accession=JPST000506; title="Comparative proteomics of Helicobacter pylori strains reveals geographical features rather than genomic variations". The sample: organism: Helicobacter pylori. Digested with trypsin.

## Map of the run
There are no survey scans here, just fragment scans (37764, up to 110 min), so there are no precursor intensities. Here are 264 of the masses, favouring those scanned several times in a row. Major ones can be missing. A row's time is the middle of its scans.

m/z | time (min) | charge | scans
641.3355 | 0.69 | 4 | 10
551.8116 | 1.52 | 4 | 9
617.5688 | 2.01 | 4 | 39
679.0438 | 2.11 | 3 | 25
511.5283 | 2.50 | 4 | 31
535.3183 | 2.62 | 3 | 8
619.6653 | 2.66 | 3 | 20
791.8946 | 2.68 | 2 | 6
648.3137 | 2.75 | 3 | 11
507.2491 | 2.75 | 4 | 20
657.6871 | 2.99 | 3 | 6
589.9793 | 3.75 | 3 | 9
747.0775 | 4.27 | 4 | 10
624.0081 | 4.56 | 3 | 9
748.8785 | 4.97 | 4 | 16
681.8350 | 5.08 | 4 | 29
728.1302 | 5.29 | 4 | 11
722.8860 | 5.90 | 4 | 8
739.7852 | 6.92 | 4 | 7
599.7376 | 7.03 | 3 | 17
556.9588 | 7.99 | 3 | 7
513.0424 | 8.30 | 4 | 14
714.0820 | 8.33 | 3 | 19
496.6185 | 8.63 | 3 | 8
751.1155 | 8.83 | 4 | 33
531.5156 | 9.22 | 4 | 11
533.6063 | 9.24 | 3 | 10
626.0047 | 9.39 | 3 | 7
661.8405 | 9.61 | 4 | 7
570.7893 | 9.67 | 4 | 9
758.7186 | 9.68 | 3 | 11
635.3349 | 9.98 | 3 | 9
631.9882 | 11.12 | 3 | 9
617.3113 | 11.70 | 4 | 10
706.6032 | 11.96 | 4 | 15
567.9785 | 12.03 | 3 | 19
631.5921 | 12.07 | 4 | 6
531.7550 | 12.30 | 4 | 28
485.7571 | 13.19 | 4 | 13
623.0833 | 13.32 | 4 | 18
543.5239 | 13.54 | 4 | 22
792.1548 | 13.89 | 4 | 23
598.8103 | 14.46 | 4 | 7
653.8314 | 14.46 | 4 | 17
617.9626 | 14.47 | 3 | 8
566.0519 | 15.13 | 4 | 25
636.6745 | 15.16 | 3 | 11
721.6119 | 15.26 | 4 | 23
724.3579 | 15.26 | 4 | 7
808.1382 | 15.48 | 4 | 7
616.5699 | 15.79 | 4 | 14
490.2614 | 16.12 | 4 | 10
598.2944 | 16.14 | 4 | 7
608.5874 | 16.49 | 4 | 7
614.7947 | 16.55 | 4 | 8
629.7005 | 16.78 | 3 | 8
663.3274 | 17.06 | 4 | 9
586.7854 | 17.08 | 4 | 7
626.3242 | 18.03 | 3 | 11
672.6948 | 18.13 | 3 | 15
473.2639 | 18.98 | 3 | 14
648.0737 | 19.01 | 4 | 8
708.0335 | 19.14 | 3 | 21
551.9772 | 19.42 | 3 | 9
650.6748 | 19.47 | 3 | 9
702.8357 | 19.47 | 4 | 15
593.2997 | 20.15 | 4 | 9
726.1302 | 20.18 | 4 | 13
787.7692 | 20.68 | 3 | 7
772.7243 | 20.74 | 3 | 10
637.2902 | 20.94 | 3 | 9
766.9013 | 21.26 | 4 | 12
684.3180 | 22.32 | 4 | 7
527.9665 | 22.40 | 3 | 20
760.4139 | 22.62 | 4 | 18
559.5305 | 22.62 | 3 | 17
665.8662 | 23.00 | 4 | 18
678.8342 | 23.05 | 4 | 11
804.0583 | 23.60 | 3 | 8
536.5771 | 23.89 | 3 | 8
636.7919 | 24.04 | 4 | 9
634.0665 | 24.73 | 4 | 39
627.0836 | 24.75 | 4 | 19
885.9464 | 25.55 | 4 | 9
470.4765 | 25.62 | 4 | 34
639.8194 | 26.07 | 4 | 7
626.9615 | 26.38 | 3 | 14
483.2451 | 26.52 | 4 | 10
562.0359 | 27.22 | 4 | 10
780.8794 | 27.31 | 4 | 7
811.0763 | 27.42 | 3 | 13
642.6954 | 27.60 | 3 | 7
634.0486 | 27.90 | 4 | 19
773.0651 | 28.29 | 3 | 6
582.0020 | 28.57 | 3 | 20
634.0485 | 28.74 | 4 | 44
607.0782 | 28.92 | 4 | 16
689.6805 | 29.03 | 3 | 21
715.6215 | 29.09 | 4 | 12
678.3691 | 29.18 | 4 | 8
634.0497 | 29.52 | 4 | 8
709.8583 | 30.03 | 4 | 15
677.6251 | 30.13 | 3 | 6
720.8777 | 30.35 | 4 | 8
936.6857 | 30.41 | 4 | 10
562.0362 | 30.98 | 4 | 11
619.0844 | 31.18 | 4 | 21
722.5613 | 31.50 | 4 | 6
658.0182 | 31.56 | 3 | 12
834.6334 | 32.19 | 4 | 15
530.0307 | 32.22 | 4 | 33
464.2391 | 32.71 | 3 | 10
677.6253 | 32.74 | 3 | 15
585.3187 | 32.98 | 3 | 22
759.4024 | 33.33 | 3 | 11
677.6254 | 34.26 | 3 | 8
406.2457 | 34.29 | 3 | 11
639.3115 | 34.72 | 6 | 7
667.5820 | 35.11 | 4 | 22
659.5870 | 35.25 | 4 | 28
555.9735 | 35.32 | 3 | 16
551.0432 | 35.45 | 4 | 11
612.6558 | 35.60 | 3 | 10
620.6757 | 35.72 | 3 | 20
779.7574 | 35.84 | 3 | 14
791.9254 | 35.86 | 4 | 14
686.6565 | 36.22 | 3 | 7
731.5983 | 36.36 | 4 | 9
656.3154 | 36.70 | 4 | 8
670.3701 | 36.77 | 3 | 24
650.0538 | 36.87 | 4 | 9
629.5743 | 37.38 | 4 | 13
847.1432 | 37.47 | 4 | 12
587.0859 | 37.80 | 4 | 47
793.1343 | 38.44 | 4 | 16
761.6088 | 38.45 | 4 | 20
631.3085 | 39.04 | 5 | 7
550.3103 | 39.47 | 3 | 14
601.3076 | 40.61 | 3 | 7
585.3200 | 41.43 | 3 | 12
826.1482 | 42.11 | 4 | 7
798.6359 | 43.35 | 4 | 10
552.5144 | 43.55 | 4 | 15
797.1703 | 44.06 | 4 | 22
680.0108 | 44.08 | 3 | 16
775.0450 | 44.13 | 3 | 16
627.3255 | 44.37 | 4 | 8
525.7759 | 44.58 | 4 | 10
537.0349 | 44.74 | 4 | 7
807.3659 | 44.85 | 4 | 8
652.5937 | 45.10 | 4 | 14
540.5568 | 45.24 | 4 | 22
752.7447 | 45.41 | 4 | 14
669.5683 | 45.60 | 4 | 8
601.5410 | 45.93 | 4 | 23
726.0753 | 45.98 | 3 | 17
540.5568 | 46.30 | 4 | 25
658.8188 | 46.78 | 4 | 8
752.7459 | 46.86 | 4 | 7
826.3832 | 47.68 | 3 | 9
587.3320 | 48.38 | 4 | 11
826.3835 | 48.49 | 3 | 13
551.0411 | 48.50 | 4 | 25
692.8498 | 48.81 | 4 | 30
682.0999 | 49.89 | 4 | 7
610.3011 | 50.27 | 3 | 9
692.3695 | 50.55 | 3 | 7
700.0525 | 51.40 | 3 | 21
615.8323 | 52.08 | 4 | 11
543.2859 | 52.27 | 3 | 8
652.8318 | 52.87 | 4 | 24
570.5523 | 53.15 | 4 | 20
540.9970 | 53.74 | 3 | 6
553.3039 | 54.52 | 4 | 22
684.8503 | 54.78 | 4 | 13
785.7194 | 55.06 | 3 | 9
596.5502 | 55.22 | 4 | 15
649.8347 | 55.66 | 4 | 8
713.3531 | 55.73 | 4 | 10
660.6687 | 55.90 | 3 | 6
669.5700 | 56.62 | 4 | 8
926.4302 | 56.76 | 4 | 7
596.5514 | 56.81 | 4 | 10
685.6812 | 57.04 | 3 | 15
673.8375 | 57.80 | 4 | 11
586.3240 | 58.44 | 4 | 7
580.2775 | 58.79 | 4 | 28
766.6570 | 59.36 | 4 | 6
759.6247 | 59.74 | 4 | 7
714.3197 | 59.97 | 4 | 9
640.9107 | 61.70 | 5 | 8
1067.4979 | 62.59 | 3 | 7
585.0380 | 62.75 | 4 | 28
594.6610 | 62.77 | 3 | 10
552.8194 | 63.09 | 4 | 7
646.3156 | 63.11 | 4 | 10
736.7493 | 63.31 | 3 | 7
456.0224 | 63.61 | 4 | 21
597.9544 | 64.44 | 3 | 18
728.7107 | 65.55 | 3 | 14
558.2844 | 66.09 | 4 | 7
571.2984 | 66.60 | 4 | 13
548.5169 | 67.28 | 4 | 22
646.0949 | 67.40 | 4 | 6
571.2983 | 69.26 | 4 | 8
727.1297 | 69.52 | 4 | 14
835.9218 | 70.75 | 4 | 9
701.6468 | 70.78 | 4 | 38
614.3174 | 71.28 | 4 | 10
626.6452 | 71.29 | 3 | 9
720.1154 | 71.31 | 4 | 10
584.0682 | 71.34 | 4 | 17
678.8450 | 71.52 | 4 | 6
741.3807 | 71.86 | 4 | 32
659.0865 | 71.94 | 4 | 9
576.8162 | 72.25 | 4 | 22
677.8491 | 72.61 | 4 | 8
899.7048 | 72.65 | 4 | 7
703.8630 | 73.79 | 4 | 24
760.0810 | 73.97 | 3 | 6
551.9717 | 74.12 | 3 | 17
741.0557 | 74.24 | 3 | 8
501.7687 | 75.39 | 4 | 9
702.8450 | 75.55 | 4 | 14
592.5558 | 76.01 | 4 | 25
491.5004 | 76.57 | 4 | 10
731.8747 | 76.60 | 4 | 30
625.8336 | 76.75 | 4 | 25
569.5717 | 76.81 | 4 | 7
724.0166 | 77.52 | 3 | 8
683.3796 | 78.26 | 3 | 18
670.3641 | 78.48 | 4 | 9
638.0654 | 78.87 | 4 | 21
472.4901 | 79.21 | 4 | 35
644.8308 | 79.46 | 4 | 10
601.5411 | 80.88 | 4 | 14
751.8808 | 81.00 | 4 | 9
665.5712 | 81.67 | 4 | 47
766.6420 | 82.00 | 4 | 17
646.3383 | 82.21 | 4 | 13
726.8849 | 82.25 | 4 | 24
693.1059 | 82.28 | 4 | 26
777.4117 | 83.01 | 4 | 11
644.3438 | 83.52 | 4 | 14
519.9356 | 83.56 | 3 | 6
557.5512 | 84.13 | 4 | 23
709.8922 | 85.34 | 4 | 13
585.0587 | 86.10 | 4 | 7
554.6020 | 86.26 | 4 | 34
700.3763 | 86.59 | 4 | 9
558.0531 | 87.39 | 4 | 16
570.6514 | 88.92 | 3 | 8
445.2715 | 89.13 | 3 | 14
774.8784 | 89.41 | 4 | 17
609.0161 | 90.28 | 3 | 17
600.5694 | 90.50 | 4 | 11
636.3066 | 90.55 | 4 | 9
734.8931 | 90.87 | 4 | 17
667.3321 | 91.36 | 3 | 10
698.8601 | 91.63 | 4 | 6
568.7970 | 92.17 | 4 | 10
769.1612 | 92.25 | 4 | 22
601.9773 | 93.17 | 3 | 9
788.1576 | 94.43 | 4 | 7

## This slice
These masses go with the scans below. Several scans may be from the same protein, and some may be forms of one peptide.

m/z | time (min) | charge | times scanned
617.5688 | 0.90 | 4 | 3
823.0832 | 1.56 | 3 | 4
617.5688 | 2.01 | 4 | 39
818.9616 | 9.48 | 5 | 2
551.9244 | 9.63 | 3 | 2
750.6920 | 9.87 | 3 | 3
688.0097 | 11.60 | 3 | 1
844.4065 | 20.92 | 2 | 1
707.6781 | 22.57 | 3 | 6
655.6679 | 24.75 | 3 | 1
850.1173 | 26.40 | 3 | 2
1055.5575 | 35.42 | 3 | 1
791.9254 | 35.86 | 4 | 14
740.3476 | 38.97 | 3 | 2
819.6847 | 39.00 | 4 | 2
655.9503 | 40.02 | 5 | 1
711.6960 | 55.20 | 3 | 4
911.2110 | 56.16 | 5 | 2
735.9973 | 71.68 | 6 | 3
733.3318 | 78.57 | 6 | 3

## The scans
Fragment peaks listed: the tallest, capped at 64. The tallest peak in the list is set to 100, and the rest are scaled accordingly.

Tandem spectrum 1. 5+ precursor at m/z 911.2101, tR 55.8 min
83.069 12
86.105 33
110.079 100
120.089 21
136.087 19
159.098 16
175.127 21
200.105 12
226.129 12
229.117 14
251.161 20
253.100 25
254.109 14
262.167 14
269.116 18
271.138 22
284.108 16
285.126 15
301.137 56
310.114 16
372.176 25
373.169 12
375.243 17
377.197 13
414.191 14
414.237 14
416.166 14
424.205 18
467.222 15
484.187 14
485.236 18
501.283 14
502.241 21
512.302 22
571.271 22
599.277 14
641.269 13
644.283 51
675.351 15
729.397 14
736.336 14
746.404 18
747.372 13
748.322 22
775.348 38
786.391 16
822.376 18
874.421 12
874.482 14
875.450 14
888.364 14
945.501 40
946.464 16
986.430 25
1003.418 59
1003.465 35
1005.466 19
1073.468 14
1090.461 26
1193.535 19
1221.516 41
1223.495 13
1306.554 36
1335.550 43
Best match: RMGNANMIDSMIHDGLWDAFNDYHMGITADNVAQ[Deamidated]AYHISR
Estimated confidence: unlikely
Other candidates: RMGNANMIDSMIHDGLWDAFNDYHMGITADNVAQAYHISR selected as M+1 - unlikely; RMGNANMIDSMIHDGLWDAFNDYHMGITADN[Deamidated]VAQAYHISR - unlikely; RMGNANMIDSMIHDGLWDAFN[Deamidated]DYHMGITADNVAQAYHISR - unlikely
Peak annotations for the first candidate: 512.302 (y4) | 675.351 (y5) | 746.404 (y6) | 875.450 (y7) | 946.464 (y8) | 874.421 (y16 2+) | 1073.468 (y28 3+) | 644.283 (b6) | 775.348 (b7) | 1090.461 (b10) | 1221.516 (b11) | 736.336 (b13 2+) | 986.430 (b9-NH3) | 310.114 (int. HDG)

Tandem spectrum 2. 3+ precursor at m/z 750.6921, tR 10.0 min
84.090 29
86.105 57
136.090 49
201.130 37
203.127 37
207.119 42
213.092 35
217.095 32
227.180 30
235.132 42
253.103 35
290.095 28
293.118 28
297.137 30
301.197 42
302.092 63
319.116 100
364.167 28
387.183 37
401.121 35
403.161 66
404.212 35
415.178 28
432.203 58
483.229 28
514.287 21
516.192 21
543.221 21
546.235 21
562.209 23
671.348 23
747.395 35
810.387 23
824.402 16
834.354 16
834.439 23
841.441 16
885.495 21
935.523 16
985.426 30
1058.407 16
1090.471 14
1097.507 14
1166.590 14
Best match: unidentified

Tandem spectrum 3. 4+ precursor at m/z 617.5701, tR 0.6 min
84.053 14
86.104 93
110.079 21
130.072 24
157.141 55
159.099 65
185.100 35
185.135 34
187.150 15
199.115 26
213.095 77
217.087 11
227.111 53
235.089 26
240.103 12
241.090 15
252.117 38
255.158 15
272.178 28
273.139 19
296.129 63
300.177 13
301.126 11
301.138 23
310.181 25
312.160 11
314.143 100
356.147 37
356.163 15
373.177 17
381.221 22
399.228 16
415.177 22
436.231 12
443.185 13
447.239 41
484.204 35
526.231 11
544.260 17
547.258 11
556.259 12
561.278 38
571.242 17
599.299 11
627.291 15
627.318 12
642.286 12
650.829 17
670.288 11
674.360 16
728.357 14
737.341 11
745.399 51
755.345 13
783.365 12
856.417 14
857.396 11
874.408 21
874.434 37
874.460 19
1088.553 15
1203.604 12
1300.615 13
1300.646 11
Best match: ELSPEAQWLLPDTIEAINHYK
Estimated confidence: likely
Other candidates: none in contention
Peak annotations: 310.181 (y2) | 447.239 (y3) | 561.278 (y4) | 674.360 (y5) | 745.399 (y6) | 874.434 (y7) | 1088.553 (y9) | 1203.604 (y10) | 1300.646 (y11) | 650.829 (y11 2+) | 556.259 (b5) | 627.291 (b6) | 755.345 (b7) | 544.260 (y4-NH3) | 856.417 (y7-H2O) | 312.160 (b3-H2O) | 737.341 (b7-H2O) | 599.299 (a6) | 436.231 (int. AINH)

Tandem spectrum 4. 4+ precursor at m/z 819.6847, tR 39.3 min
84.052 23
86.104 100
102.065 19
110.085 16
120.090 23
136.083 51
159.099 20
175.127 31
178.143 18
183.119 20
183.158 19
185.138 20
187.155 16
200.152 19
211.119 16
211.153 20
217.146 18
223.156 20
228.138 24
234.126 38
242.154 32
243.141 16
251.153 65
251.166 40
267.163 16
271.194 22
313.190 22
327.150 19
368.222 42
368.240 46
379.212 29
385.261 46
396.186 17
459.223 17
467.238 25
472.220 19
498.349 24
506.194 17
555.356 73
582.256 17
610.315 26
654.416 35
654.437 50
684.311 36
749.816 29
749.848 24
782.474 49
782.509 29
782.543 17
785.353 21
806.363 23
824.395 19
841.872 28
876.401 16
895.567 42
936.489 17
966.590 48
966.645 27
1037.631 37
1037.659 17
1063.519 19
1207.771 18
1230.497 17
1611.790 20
Best match: LHQQLDDMRETMIASEGIGLAAIQVGLPLR
Estimated confidence: probable
Other candidates: none in contention
Peak annotations: 385.261 (y3) | 498.349 (y4) | 555.356 (y5) | 654.437 (y6) | 782.474 (y7) | 895.567 (y8) | 1037.659 (y10) | 1207.771 (y12) | 251.153 (b2) | 379.212 (b3) | 684.311 (b11 2+) | 749.848 (b12 2+) | 1611.790 (b13) | 1063.519 (b19 2+) | 368.222 (y3-NH3) | 876.401 (b15-H2O 2+) | 223.156 (a2) | 228.138 (int. GIG) | 242.154 (int. GLA) | 313.190 (int. AIQ)

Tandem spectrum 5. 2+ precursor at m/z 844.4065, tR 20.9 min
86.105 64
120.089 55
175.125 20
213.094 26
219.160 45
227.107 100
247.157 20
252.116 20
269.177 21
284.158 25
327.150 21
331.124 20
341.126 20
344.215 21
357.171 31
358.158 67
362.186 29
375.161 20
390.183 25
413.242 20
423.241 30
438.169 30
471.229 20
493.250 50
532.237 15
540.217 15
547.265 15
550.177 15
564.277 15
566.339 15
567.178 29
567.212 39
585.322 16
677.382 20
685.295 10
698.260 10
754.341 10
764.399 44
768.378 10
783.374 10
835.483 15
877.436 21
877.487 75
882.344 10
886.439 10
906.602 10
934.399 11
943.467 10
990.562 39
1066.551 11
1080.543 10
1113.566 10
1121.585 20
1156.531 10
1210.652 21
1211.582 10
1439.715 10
Best match: [Gln->pyro-Glu]-QNDPEMILSLAGGGFR
Estimated confidence: probable
Other candidates: none in contention
Peak annotations: 493.250 (y5) | 677.382 (y7) | 764.399 (y8) | 877.487 (y9) | 990.562 (y10) | 438.169 (b4) | 567.212 (b5) | 362.186 (y3-NH3) | 547.265 (y6-NH3) | 550.177 (b5-NH3) | 471.229 (int. PEMI)

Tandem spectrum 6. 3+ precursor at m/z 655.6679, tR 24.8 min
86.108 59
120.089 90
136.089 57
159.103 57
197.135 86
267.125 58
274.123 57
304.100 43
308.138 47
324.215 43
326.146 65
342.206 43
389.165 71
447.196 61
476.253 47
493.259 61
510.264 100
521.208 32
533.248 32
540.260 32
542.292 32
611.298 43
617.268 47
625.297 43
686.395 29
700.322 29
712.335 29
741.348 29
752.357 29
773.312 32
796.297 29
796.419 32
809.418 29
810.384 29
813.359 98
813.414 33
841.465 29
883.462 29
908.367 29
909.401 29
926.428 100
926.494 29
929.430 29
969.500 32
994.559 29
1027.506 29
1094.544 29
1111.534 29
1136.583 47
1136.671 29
Best match: ELDC[Carbamidomethyl]IVVPILGMDTSFR
Estimated confidence: probable
Other candidates: none in contention
Peak annotations: 510.264 (y4) | 625.297 (y5) | 813.359 (y7) | 1136.583 (y10) | 712.335 (b6-H2O)

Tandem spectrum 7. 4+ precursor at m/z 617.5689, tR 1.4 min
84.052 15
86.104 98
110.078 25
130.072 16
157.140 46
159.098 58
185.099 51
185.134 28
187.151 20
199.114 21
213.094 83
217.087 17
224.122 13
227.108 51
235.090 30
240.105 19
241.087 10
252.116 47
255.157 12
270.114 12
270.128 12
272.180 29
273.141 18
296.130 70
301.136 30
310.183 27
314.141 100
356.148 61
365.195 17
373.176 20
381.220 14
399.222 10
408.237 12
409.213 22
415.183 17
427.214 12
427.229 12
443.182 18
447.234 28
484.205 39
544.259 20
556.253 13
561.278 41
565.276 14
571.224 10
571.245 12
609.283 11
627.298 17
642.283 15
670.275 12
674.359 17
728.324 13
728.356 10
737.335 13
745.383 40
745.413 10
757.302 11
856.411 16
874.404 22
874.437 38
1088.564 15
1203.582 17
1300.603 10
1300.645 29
Best match: ELSPEAQWLLPDTIEAINHYK
Estimated confidence: likely
Other candidates: none in contention
Peak annotations: 447.234 (y3) | 224.122 (y3 2+) | 561.278 (y4) | 674.359 (y5) | 745.413 (y6) | 874.437 (y7) | 1088.564 (y9) | 1203.582 (y10) | 1300.645 (y11) | 427.214 (b4) | 556.253 (b5) | 627.298 (b6) | 544.259 (y4-NH3) | 409.213 (b4-H2O) | 609.283 (b6-H2O) | 737.335 (b7-H2O) | 399.222 (a4)

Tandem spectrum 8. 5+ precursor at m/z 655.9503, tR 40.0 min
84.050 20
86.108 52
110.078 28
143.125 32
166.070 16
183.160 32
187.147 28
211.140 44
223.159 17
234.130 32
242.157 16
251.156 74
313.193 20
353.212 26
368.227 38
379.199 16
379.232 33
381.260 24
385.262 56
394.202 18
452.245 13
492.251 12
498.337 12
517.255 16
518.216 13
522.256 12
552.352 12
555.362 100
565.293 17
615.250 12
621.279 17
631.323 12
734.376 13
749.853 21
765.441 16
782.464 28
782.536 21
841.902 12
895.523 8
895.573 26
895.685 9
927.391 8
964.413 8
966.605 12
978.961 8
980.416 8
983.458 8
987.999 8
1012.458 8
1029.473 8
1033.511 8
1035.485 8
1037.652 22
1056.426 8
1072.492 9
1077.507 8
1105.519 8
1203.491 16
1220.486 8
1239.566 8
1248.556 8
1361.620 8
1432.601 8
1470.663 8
The same neutral mass as scan 4, in a different charge state. Recurring here: scan 4's b12 2+, y3, y4, y5, y8 and y10.
Best match: LHQQLDDMRETMIASEGIGLAAIQVGLPLR
Estimated confidence: probable
Other candidates: none in contention
Peak annotations: 385.262 (y3) | 498.337 (y4) | 555.362 (y5) | 895.573 (y8) | 966.605 (y9) | 1037.652 (y10) | 749.853 (b12 2+) | 841.902 (b14 2+) | 368.227 (y3-NH3) | 964.413 (b8-NH3) | 1248.556 (b10-H2O) | 223.159 (a2)

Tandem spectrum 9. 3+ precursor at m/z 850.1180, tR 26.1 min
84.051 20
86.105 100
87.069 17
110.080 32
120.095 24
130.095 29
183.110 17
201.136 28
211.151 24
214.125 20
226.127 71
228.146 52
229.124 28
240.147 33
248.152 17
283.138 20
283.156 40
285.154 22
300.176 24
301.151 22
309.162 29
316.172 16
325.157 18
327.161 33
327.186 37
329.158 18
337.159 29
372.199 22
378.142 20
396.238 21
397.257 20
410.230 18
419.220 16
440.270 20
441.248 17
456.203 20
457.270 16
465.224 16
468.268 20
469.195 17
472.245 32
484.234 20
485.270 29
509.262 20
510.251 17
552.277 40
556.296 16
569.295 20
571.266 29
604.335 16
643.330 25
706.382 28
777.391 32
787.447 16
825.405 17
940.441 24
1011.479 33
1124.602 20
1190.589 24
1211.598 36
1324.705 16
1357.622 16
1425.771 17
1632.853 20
Best match: GSLNINVSLPQTLSLAYAHQFFK
Estimated confidence: probable
Other candidates: none in contention
Peak annotations: 441.248 (y3) | 285.154 (y4 2+) | 777.391 (y6) | 1124.602 (y9) | 1211.598 (y10) | 1324.705 (y11) | 1425.771 (y12) | 485.270 (b5) | 552.277 (y4-NH3) | 1632.853 (y14-H2O)

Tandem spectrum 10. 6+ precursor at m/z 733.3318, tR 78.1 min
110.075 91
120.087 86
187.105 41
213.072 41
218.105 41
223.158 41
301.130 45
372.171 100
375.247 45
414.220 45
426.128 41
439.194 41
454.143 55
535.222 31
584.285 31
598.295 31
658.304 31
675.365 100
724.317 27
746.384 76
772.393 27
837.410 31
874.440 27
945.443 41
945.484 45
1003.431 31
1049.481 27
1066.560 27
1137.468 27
Best match: MGNANMIDSMIHDGLWDAFNDYHMGITADNVAQAYHISR
Estimated confidence: possible
Other candidates: none in contention
Peak annotations: 675.365 (y5) | 746.384 (y6) | 874.440 (y7) | 945.484 (y8)

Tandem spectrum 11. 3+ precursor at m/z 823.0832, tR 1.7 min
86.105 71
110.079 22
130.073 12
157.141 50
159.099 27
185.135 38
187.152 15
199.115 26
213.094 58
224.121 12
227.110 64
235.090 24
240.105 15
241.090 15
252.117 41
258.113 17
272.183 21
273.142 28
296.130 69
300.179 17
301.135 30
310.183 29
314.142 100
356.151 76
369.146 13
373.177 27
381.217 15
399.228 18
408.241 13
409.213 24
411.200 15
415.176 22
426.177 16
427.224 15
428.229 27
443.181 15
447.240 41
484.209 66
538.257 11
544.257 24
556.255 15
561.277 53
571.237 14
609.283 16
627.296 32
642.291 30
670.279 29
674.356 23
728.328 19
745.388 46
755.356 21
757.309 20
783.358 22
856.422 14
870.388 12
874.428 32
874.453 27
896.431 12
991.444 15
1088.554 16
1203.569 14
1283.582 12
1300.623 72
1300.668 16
Best match: ELSPEAQWLLPDTIEAINHYK
Estimated confidence: likely
Other candidates: none in contention
Peak annotations: 447.240 (y3) | 224.121 (y3 2+) | 561.277 (y4) | 674.356 (y5) | 745.388 (y6) | 874.453 (y7) | 1088.554 (y9) | 1300.668 (y11) | 427.224 (b4) | 556.255 (b5) | 627.296 (b6) | 755.356 (b7) | 544.257 (y4-NH3) | 856.422 (y7-H2O) | 409.213 (b4-H2O) | 538.257 (b5-H2O) | 609.283 (b6-H2O) | 428.229 (int. QWL)

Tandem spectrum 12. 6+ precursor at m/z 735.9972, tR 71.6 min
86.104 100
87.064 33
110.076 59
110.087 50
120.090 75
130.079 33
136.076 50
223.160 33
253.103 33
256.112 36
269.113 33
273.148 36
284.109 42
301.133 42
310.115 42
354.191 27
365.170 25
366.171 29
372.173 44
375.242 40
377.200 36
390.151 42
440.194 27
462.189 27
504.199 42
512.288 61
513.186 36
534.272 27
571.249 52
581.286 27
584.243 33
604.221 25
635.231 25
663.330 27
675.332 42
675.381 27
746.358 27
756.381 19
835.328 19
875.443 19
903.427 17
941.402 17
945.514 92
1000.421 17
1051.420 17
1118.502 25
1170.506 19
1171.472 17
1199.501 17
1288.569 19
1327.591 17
Best match: MGNANM[Oxidation]IDSMIHDGLWDAFNDYHMGITADNVAQAYHISR
Estimated confidence: unlikely
Other candidates: M[Oxidation]GNANMIDSMIHDGLWDAFNDYHMGITADNVAQAYHISR - unlikely
Peak annotations for the first candidate: 375.242 (y3) | 512.288 (y4) | 635.231 (b6) | 136.076 (immonium Y)

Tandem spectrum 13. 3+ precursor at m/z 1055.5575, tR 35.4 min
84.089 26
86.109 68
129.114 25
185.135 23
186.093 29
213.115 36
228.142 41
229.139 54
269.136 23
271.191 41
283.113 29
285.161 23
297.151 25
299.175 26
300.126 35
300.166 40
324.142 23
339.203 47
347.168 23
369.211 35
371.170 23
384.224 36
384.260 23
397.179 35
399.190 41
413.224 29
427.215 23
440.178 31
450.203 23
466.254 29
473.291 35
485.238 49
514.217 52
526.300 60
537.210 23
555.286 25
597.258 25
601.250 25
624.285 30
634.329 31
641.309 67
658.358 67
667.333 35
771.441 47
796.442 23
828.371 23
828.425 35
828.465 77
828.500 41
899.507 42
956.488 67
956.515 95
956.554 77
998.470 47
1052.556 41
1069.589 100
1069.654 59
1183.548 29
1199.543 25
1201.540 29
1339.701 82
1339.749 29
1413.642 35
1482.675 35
Best match: DALNASSLKPSDVDSVILGNVLGAGLGQNIAR
Estimated confidence: probable
Other candidates: none in contention
Peak annotations: 473.291 (y4) | 658.358 (y6) | 771.441 (y7) | 828.465 (y8) | 899.507 (y9) | 956.515 (y10) | 1339.749 (y14) | 485.238 (b5) | 397.179 (b4-NH3) | 641.309 (b13-NH3 2+) | 384.224 (int. LGNV) | 514.217 (int. PSDVD) | 129.114 (immonium R)

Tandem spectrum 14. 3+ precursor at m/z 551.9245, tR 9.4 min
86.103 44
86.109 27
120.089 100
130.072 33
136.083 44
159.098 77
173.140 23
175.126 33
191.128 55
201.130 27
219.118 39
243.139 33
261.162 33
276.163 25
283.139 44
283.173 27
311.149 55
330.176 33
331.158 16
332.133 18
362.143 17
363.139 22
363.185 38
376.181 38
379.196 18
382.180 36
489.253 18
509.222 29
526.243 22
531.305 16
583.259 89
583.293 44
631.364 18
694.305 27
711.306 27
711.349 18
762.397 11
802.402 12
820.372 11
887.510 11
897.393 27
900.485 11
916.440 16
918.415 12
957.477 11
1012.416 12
Best match: YFAFLDWQGYGMR
Estimated confidence: confident
Other candidates: none in contention
Peak annotations: 363.185 (y3) | 526.243 (y4) | 583.259 (y5) | 711.306 (y6) | 897.393 (y7) | 1012.416 (y8) | 382.180 (b3) | 509.222 (y4-NH3) | 694.305 (y6-NH3) | 283.139 (a2)

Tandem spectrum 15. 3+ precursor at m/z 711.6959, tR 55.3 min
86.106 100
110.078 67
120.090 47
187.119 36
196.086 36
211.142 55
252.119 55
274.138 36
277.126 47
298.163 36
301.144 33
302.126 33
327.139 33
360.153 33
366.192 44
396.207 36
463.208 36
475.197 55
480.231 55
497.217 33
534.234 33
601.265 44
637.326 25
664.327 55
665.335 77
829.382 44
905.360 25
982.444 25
Best match: none found

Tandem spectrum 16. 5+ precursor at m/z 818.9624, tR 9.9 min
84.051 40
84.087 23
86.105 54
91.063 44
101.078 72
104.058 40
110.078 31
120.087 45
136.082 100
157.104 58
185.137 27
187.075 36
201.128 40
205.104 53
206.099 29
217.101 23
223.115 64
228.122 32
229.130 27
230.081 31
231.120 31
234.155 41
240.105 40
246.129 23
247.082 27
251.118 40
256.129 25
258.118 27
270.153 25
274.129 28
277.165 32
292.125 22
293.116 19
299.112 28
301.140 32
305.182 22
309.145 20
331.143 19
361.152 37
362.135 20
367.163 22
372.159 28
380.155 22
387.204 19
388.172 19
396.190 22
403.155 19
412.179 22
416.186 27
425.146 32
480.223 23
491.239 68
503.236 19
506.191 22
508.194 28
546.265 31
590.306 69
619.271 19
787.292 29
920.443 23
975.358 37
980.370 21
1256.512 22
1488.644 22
Best match: TMQYLYHDGDTYQFMDIESYEQIALNDSQVGEASK selected as M+1
Estimated confidence: unlikely
Other candidates: TMQYLYHDGDTYQFMDIESYEQIALN[Deamidated]DSQVGEASK - unlikely
Peak annotations for the first candidate: 305.182 (y3) | 491.239 (y5) | 246.129 (y5 2+) | 590.306 (y6) | 920.443 (y9) | 361.152 (b3) | 205.104 (a2)

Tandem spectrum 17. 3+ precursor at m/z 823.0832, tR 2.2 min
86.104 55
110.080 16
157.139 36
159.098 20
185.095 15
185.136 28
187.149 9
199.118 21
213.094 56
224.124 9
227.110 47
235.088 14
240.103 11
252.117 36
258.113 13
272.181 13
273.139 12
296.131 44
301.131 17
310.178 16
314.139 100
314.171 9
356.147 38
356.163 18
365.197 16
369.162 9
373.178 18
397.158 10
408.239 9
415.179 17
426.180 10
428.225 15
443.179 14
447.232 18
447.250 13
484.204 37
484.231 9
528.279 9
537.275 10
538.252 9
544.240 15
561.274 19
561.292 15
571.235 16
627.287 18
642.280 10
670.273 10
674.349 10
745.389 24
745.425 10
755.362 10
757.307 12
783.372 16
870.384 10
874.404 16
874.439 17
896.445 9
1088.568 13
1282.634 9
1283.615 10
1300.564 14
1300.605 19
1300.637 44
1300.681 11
Best match: ELSPEAQWLLPDTIEAINHYK
Estimated confidence: likely
Other candidates: none in contention
Peak annotations: 310.178 (y2) | 447.232 (y3) | 224.124 (y3 2+) | 561.274 (y4) | 674.349 (y5) | 745.389 (y6) | 874.439 (y7) | 1088.568 (y9) | 1300.637 (y11) | 627.287 (b6) | 755.362 (b7) | 544.240 (y4-NH3) | 1282.634 (y11-H2O) | 1283.615 (y11-NH3) | 538.252 (b5-H2O)

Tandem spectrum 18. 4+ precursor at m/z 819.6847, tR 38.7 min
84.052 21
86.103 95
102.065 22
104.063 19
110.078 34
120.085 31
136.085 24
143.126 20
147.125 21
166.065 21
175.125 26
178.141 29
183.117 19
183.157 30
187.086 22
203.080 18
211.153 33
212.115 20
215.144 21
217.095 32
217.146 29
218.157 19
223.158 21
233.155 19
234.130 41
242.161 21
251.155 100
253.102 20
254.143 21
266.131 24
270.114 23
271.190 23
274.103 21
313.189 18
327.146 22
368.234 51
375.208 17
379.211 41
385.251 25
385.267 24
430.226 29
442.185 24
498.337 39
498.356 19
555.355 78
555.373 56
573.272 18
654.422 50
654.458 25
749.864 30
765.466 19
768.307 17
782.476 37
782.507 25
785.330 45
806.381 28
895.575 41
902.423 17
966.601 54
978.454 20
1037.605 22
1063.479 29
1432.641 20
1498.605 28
The same precursor as scan 4. The peaks in common include that scan's b2, b3, y3, y4, y5, y6, y7 and y8.
Best match: LHQQLDDMRETMIASEGIGLAAIQVGLPLR
Estimated confidence: probable
Other candidates: none in contention
Peak annotations: 385.251 (y3) | 498.337 (y4) | 555.355 (y5) | 654.422 (y6) | 782.476 (y7) | 895.575 (y8) | 966.601 (y9) | 251.155 (b2) | 379.211 (b3) | 806.381 (b13 2+) | 978.454 (b17 2+) | 1063.479 (b19 2+) | 368.234 (y3-NH3) | 765.466 (y7-NH3) | 223.158 (a2) | 274.103 (int. SEG)

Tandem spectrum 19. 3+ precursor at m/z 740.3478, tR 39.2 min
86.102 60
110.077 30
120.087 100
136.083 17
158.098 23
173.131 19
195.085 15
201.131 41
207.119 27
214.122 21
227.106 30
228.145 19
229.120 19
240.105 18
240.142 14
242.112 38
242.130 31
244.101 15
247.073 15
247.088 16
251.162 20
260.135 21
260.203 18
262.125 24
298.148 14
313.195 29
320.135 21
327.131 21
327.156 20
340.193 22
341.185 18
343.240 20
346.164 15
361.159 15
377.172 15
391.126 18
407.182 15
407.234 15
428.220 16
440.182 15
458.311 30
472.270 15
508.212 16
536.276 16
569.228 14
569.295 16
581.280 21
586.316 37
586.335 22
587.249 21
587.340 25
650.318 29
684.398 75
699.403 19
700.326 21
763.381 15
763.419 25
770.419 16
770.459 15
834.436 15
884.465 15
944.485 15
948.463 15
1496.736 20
Best match: TGTVMDIFGDSFNAINEM[Oxidation]IK
Estimated confidence: probable
Other candidates: none in contention
Peak annotations: 407.234 (y3) | 536.276 (y4) | 650.318 (y5) | 834.436 (y7) | 586.316 (y5-CH4SO) | 699.403 (y6-CH4SO) | 242.112 (b3-H2O) | 341.185 (b4-H2O) | 587.249 (b6-H2O) | 700.326 (b7-H2O)

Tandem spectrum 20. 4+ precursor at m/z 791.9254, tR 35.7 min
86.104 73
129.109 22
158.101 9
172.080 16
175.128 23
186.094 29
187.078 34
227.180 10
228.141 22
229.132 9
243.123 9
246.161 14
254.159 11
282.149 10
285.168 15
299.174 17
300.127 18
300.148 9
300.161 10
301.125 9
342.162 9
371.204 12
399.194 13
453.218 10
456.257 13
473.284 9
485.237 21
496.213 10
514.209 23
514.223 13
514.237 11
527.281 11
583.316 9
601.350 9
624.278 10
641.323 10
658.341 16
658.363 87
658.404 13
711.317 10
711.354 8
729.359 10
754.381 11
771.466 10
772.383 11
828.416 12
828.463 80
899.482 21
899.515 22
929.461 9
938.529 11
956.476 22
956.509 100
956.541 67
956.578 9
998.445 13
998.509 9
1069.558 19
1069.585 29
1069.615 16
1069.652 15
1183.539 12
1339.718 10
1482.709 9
The same neutral mass as scan 13, at another charge and at about the same time. Shared peaks include that scan's b5, y4, y6, y8 and y9.
Best match: DALNASSLKPSDVDSVILGNVLGAGLGQNIAR
Estimated confidence: probable
Other candidates: none in contention
Peak annotations: 246.161 (y2) | 473.284 (y4) | 601.350 (y5) | 658.363 (y6) | 828.463 (y8) | 899.515 (y9) | 956.541 (y10) | 1069.615 (y11) | 1339.718 (y14) | 300.161 (b3) | 485.237 (b5) | 772.383 (b8) | 229.132 (y2-NH3) | 456.257 (y4-NH3) | 282.149 (b3-H2O) | 754.381 (b8-H2O) | 641.323 (b13-NH3 2+) | 1482.709 (b15-H2O) | 299.174 (int. ALN)

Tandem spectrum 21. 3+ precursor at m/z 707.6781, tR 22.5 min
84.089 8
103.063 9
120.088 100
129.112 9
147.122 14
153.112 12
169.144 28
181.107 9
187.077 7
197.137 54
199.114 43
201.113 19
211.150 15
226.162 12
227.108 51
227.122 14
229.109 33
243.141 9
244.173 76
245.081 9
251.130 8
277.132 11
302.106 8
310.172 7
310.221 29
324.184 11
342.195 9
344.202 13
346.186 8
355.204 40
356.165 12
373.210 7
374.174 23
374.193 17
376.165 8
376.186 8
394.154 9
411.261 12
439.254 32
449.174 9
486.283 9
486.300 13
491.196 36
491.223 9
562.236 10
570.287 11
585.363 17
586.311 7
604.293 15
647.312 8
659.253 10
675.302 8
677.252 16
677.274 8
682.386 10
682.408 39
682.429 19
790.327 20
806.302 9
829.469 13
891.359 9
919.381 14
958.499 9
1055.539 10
Best match: LPMFDADEFPEFPVIEPK
Estimated confidence: probable
Other candidates: none in contention
Peak annotations: 373.210 (y3) | 486.300 (y4) | 585.363 (y5) | 682.408 (y6) | 829.469 (y7) | 919.381 (b8) | 355.204 (y3-H2O)

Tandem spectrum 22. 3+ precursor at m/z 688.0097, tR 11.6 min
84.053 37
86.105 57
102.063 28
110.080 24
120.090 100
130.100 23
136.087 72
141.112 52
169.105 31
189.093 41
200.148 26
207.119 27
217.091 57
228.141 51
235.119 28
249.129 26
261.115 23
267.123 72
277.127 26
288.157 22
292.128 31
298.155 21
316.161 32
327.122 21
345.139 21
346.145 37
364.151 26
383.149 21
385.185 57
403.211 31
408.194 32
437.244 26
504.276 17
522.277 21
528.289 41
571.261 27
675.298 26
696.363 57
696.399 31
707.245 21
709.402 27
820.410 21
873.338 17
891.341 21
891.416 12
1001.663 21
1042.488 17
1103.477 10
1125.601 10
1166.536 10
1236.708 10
Best match: SEFEMTTTVINIPAFSFK
Estimated confidence: possible
Other candidates: none in contention
Peak annotations: 528.289 (y4) | 696.363 (y6) | 1236.708 (y11) | 364.151 (b3) | 346.145 (b3-H2O)

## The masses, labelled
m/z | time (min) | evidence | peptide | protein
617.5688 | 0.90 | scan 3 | ELSPEAQWLLPDTIEAINHYK (uncertain) | -
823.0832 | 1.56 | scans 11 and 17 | ELSPEAQWLLPDTIEAINHYK (uncertain) | -
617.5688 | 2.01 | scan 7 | ELSPEAQWLLPDTIEAINHYK (uncertain) | -
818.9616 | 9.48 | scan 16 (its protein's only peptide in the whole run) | TMQYLYHDGDTYQFMDIESYEQIALNDSQVGEASK selected as M+1 (only a guess) | efp, if the peptide is right (rests on one peptide)
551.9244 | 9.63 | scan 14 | YFAFLDWQGYGMR | Outer membrane protein (A0A7K1NYL6)
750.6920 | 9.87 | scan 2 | no label | -
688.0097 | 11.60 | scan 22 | SEFEMTTTVINIPAFSFK (only a guess) | Transporter (A0ABD7CCB9), if the peptide is right
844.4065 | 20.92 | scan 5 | [Gln->pyro-Glu]-QNDPEMILSLAGGGFR | prephenate dehydrogenase (A0AAE7P629)
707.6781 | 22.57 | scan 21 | LPMFDADEFPEFPVIEPK | a variant or close relative of dnaN
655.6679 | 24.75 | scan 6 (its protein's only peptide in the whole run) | ELDC[Carbamidomethyl]IVVPILGMDTSFR | 5-formyltetrahydrofolate cyclo-ligase (A0AAE7DUW3) (rests on one peptide)
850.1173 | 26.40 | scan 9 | GSLNINVSLPQTLSLAYAHQFFK | Transporter (A0ABD7CCB9)
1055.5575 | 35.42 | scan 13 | DALNASSLKPSDVDSVILGNVLGAGLGQNIAR | Acetyl-CoA C-acetyltransferase (A0A438XPS7)
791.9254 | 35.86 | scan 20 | DALNASSLKPSDVDSVILGNVLGAGLGQNIAR | Acetyl-CoA C-acetyltransferase (A0A438XPS7)
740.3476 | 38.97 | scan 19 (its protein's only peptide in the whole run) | TGTVMDIFGDSFNAINEM[Oxidation]IK | Outer membrane protein (A0A438PPY0) (rests on one peptide)
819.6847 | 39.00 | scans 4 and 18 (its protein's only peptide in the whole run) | LHQQLDDMRETMIASEGIGLAAIQVGLPLR | def (rests on one peptide)
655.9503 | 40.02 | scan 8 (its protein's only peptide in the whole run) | LHQQLDDMRETMIASEGIGLAAIQVGLPLR | def (rests on one peptide)
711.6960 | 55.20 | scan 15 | no label | -
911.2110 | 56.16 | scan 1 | RMGNANMIDSMIHDGLWDAFNDYHMGITADNVAQ[Deamidated]AYHISR (modification uncertain) | Acetyl-CoA C-acetyltransferase (A0A438XPS7)
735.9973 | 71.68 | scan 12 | MGNANM[Oxidation]IDSMIHDGLWDAFNDYHMGITADNVAQAYHISR (only a guess) | Acetyl-CoA C-acetyltransferase (A0A438XPS7), if the peptide is right
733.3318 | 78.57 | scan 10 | MGNANMIDSMIHDGLWDAFNDYHMGITADNVAQAYHISR (uncertain) | Acetyl-CoA C-acetyltransferase (A0A438XPS7), if the peptide is right

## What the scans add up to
- Scans 1, 13 and 20: 2 peptides of Acetyl-CoA C-acetyltransferase (EC518_04185, A0A438XPS7). These scans cover residues 36-67 and 133-172 of its 391 residues. Scans 10 and 12 may belong here too.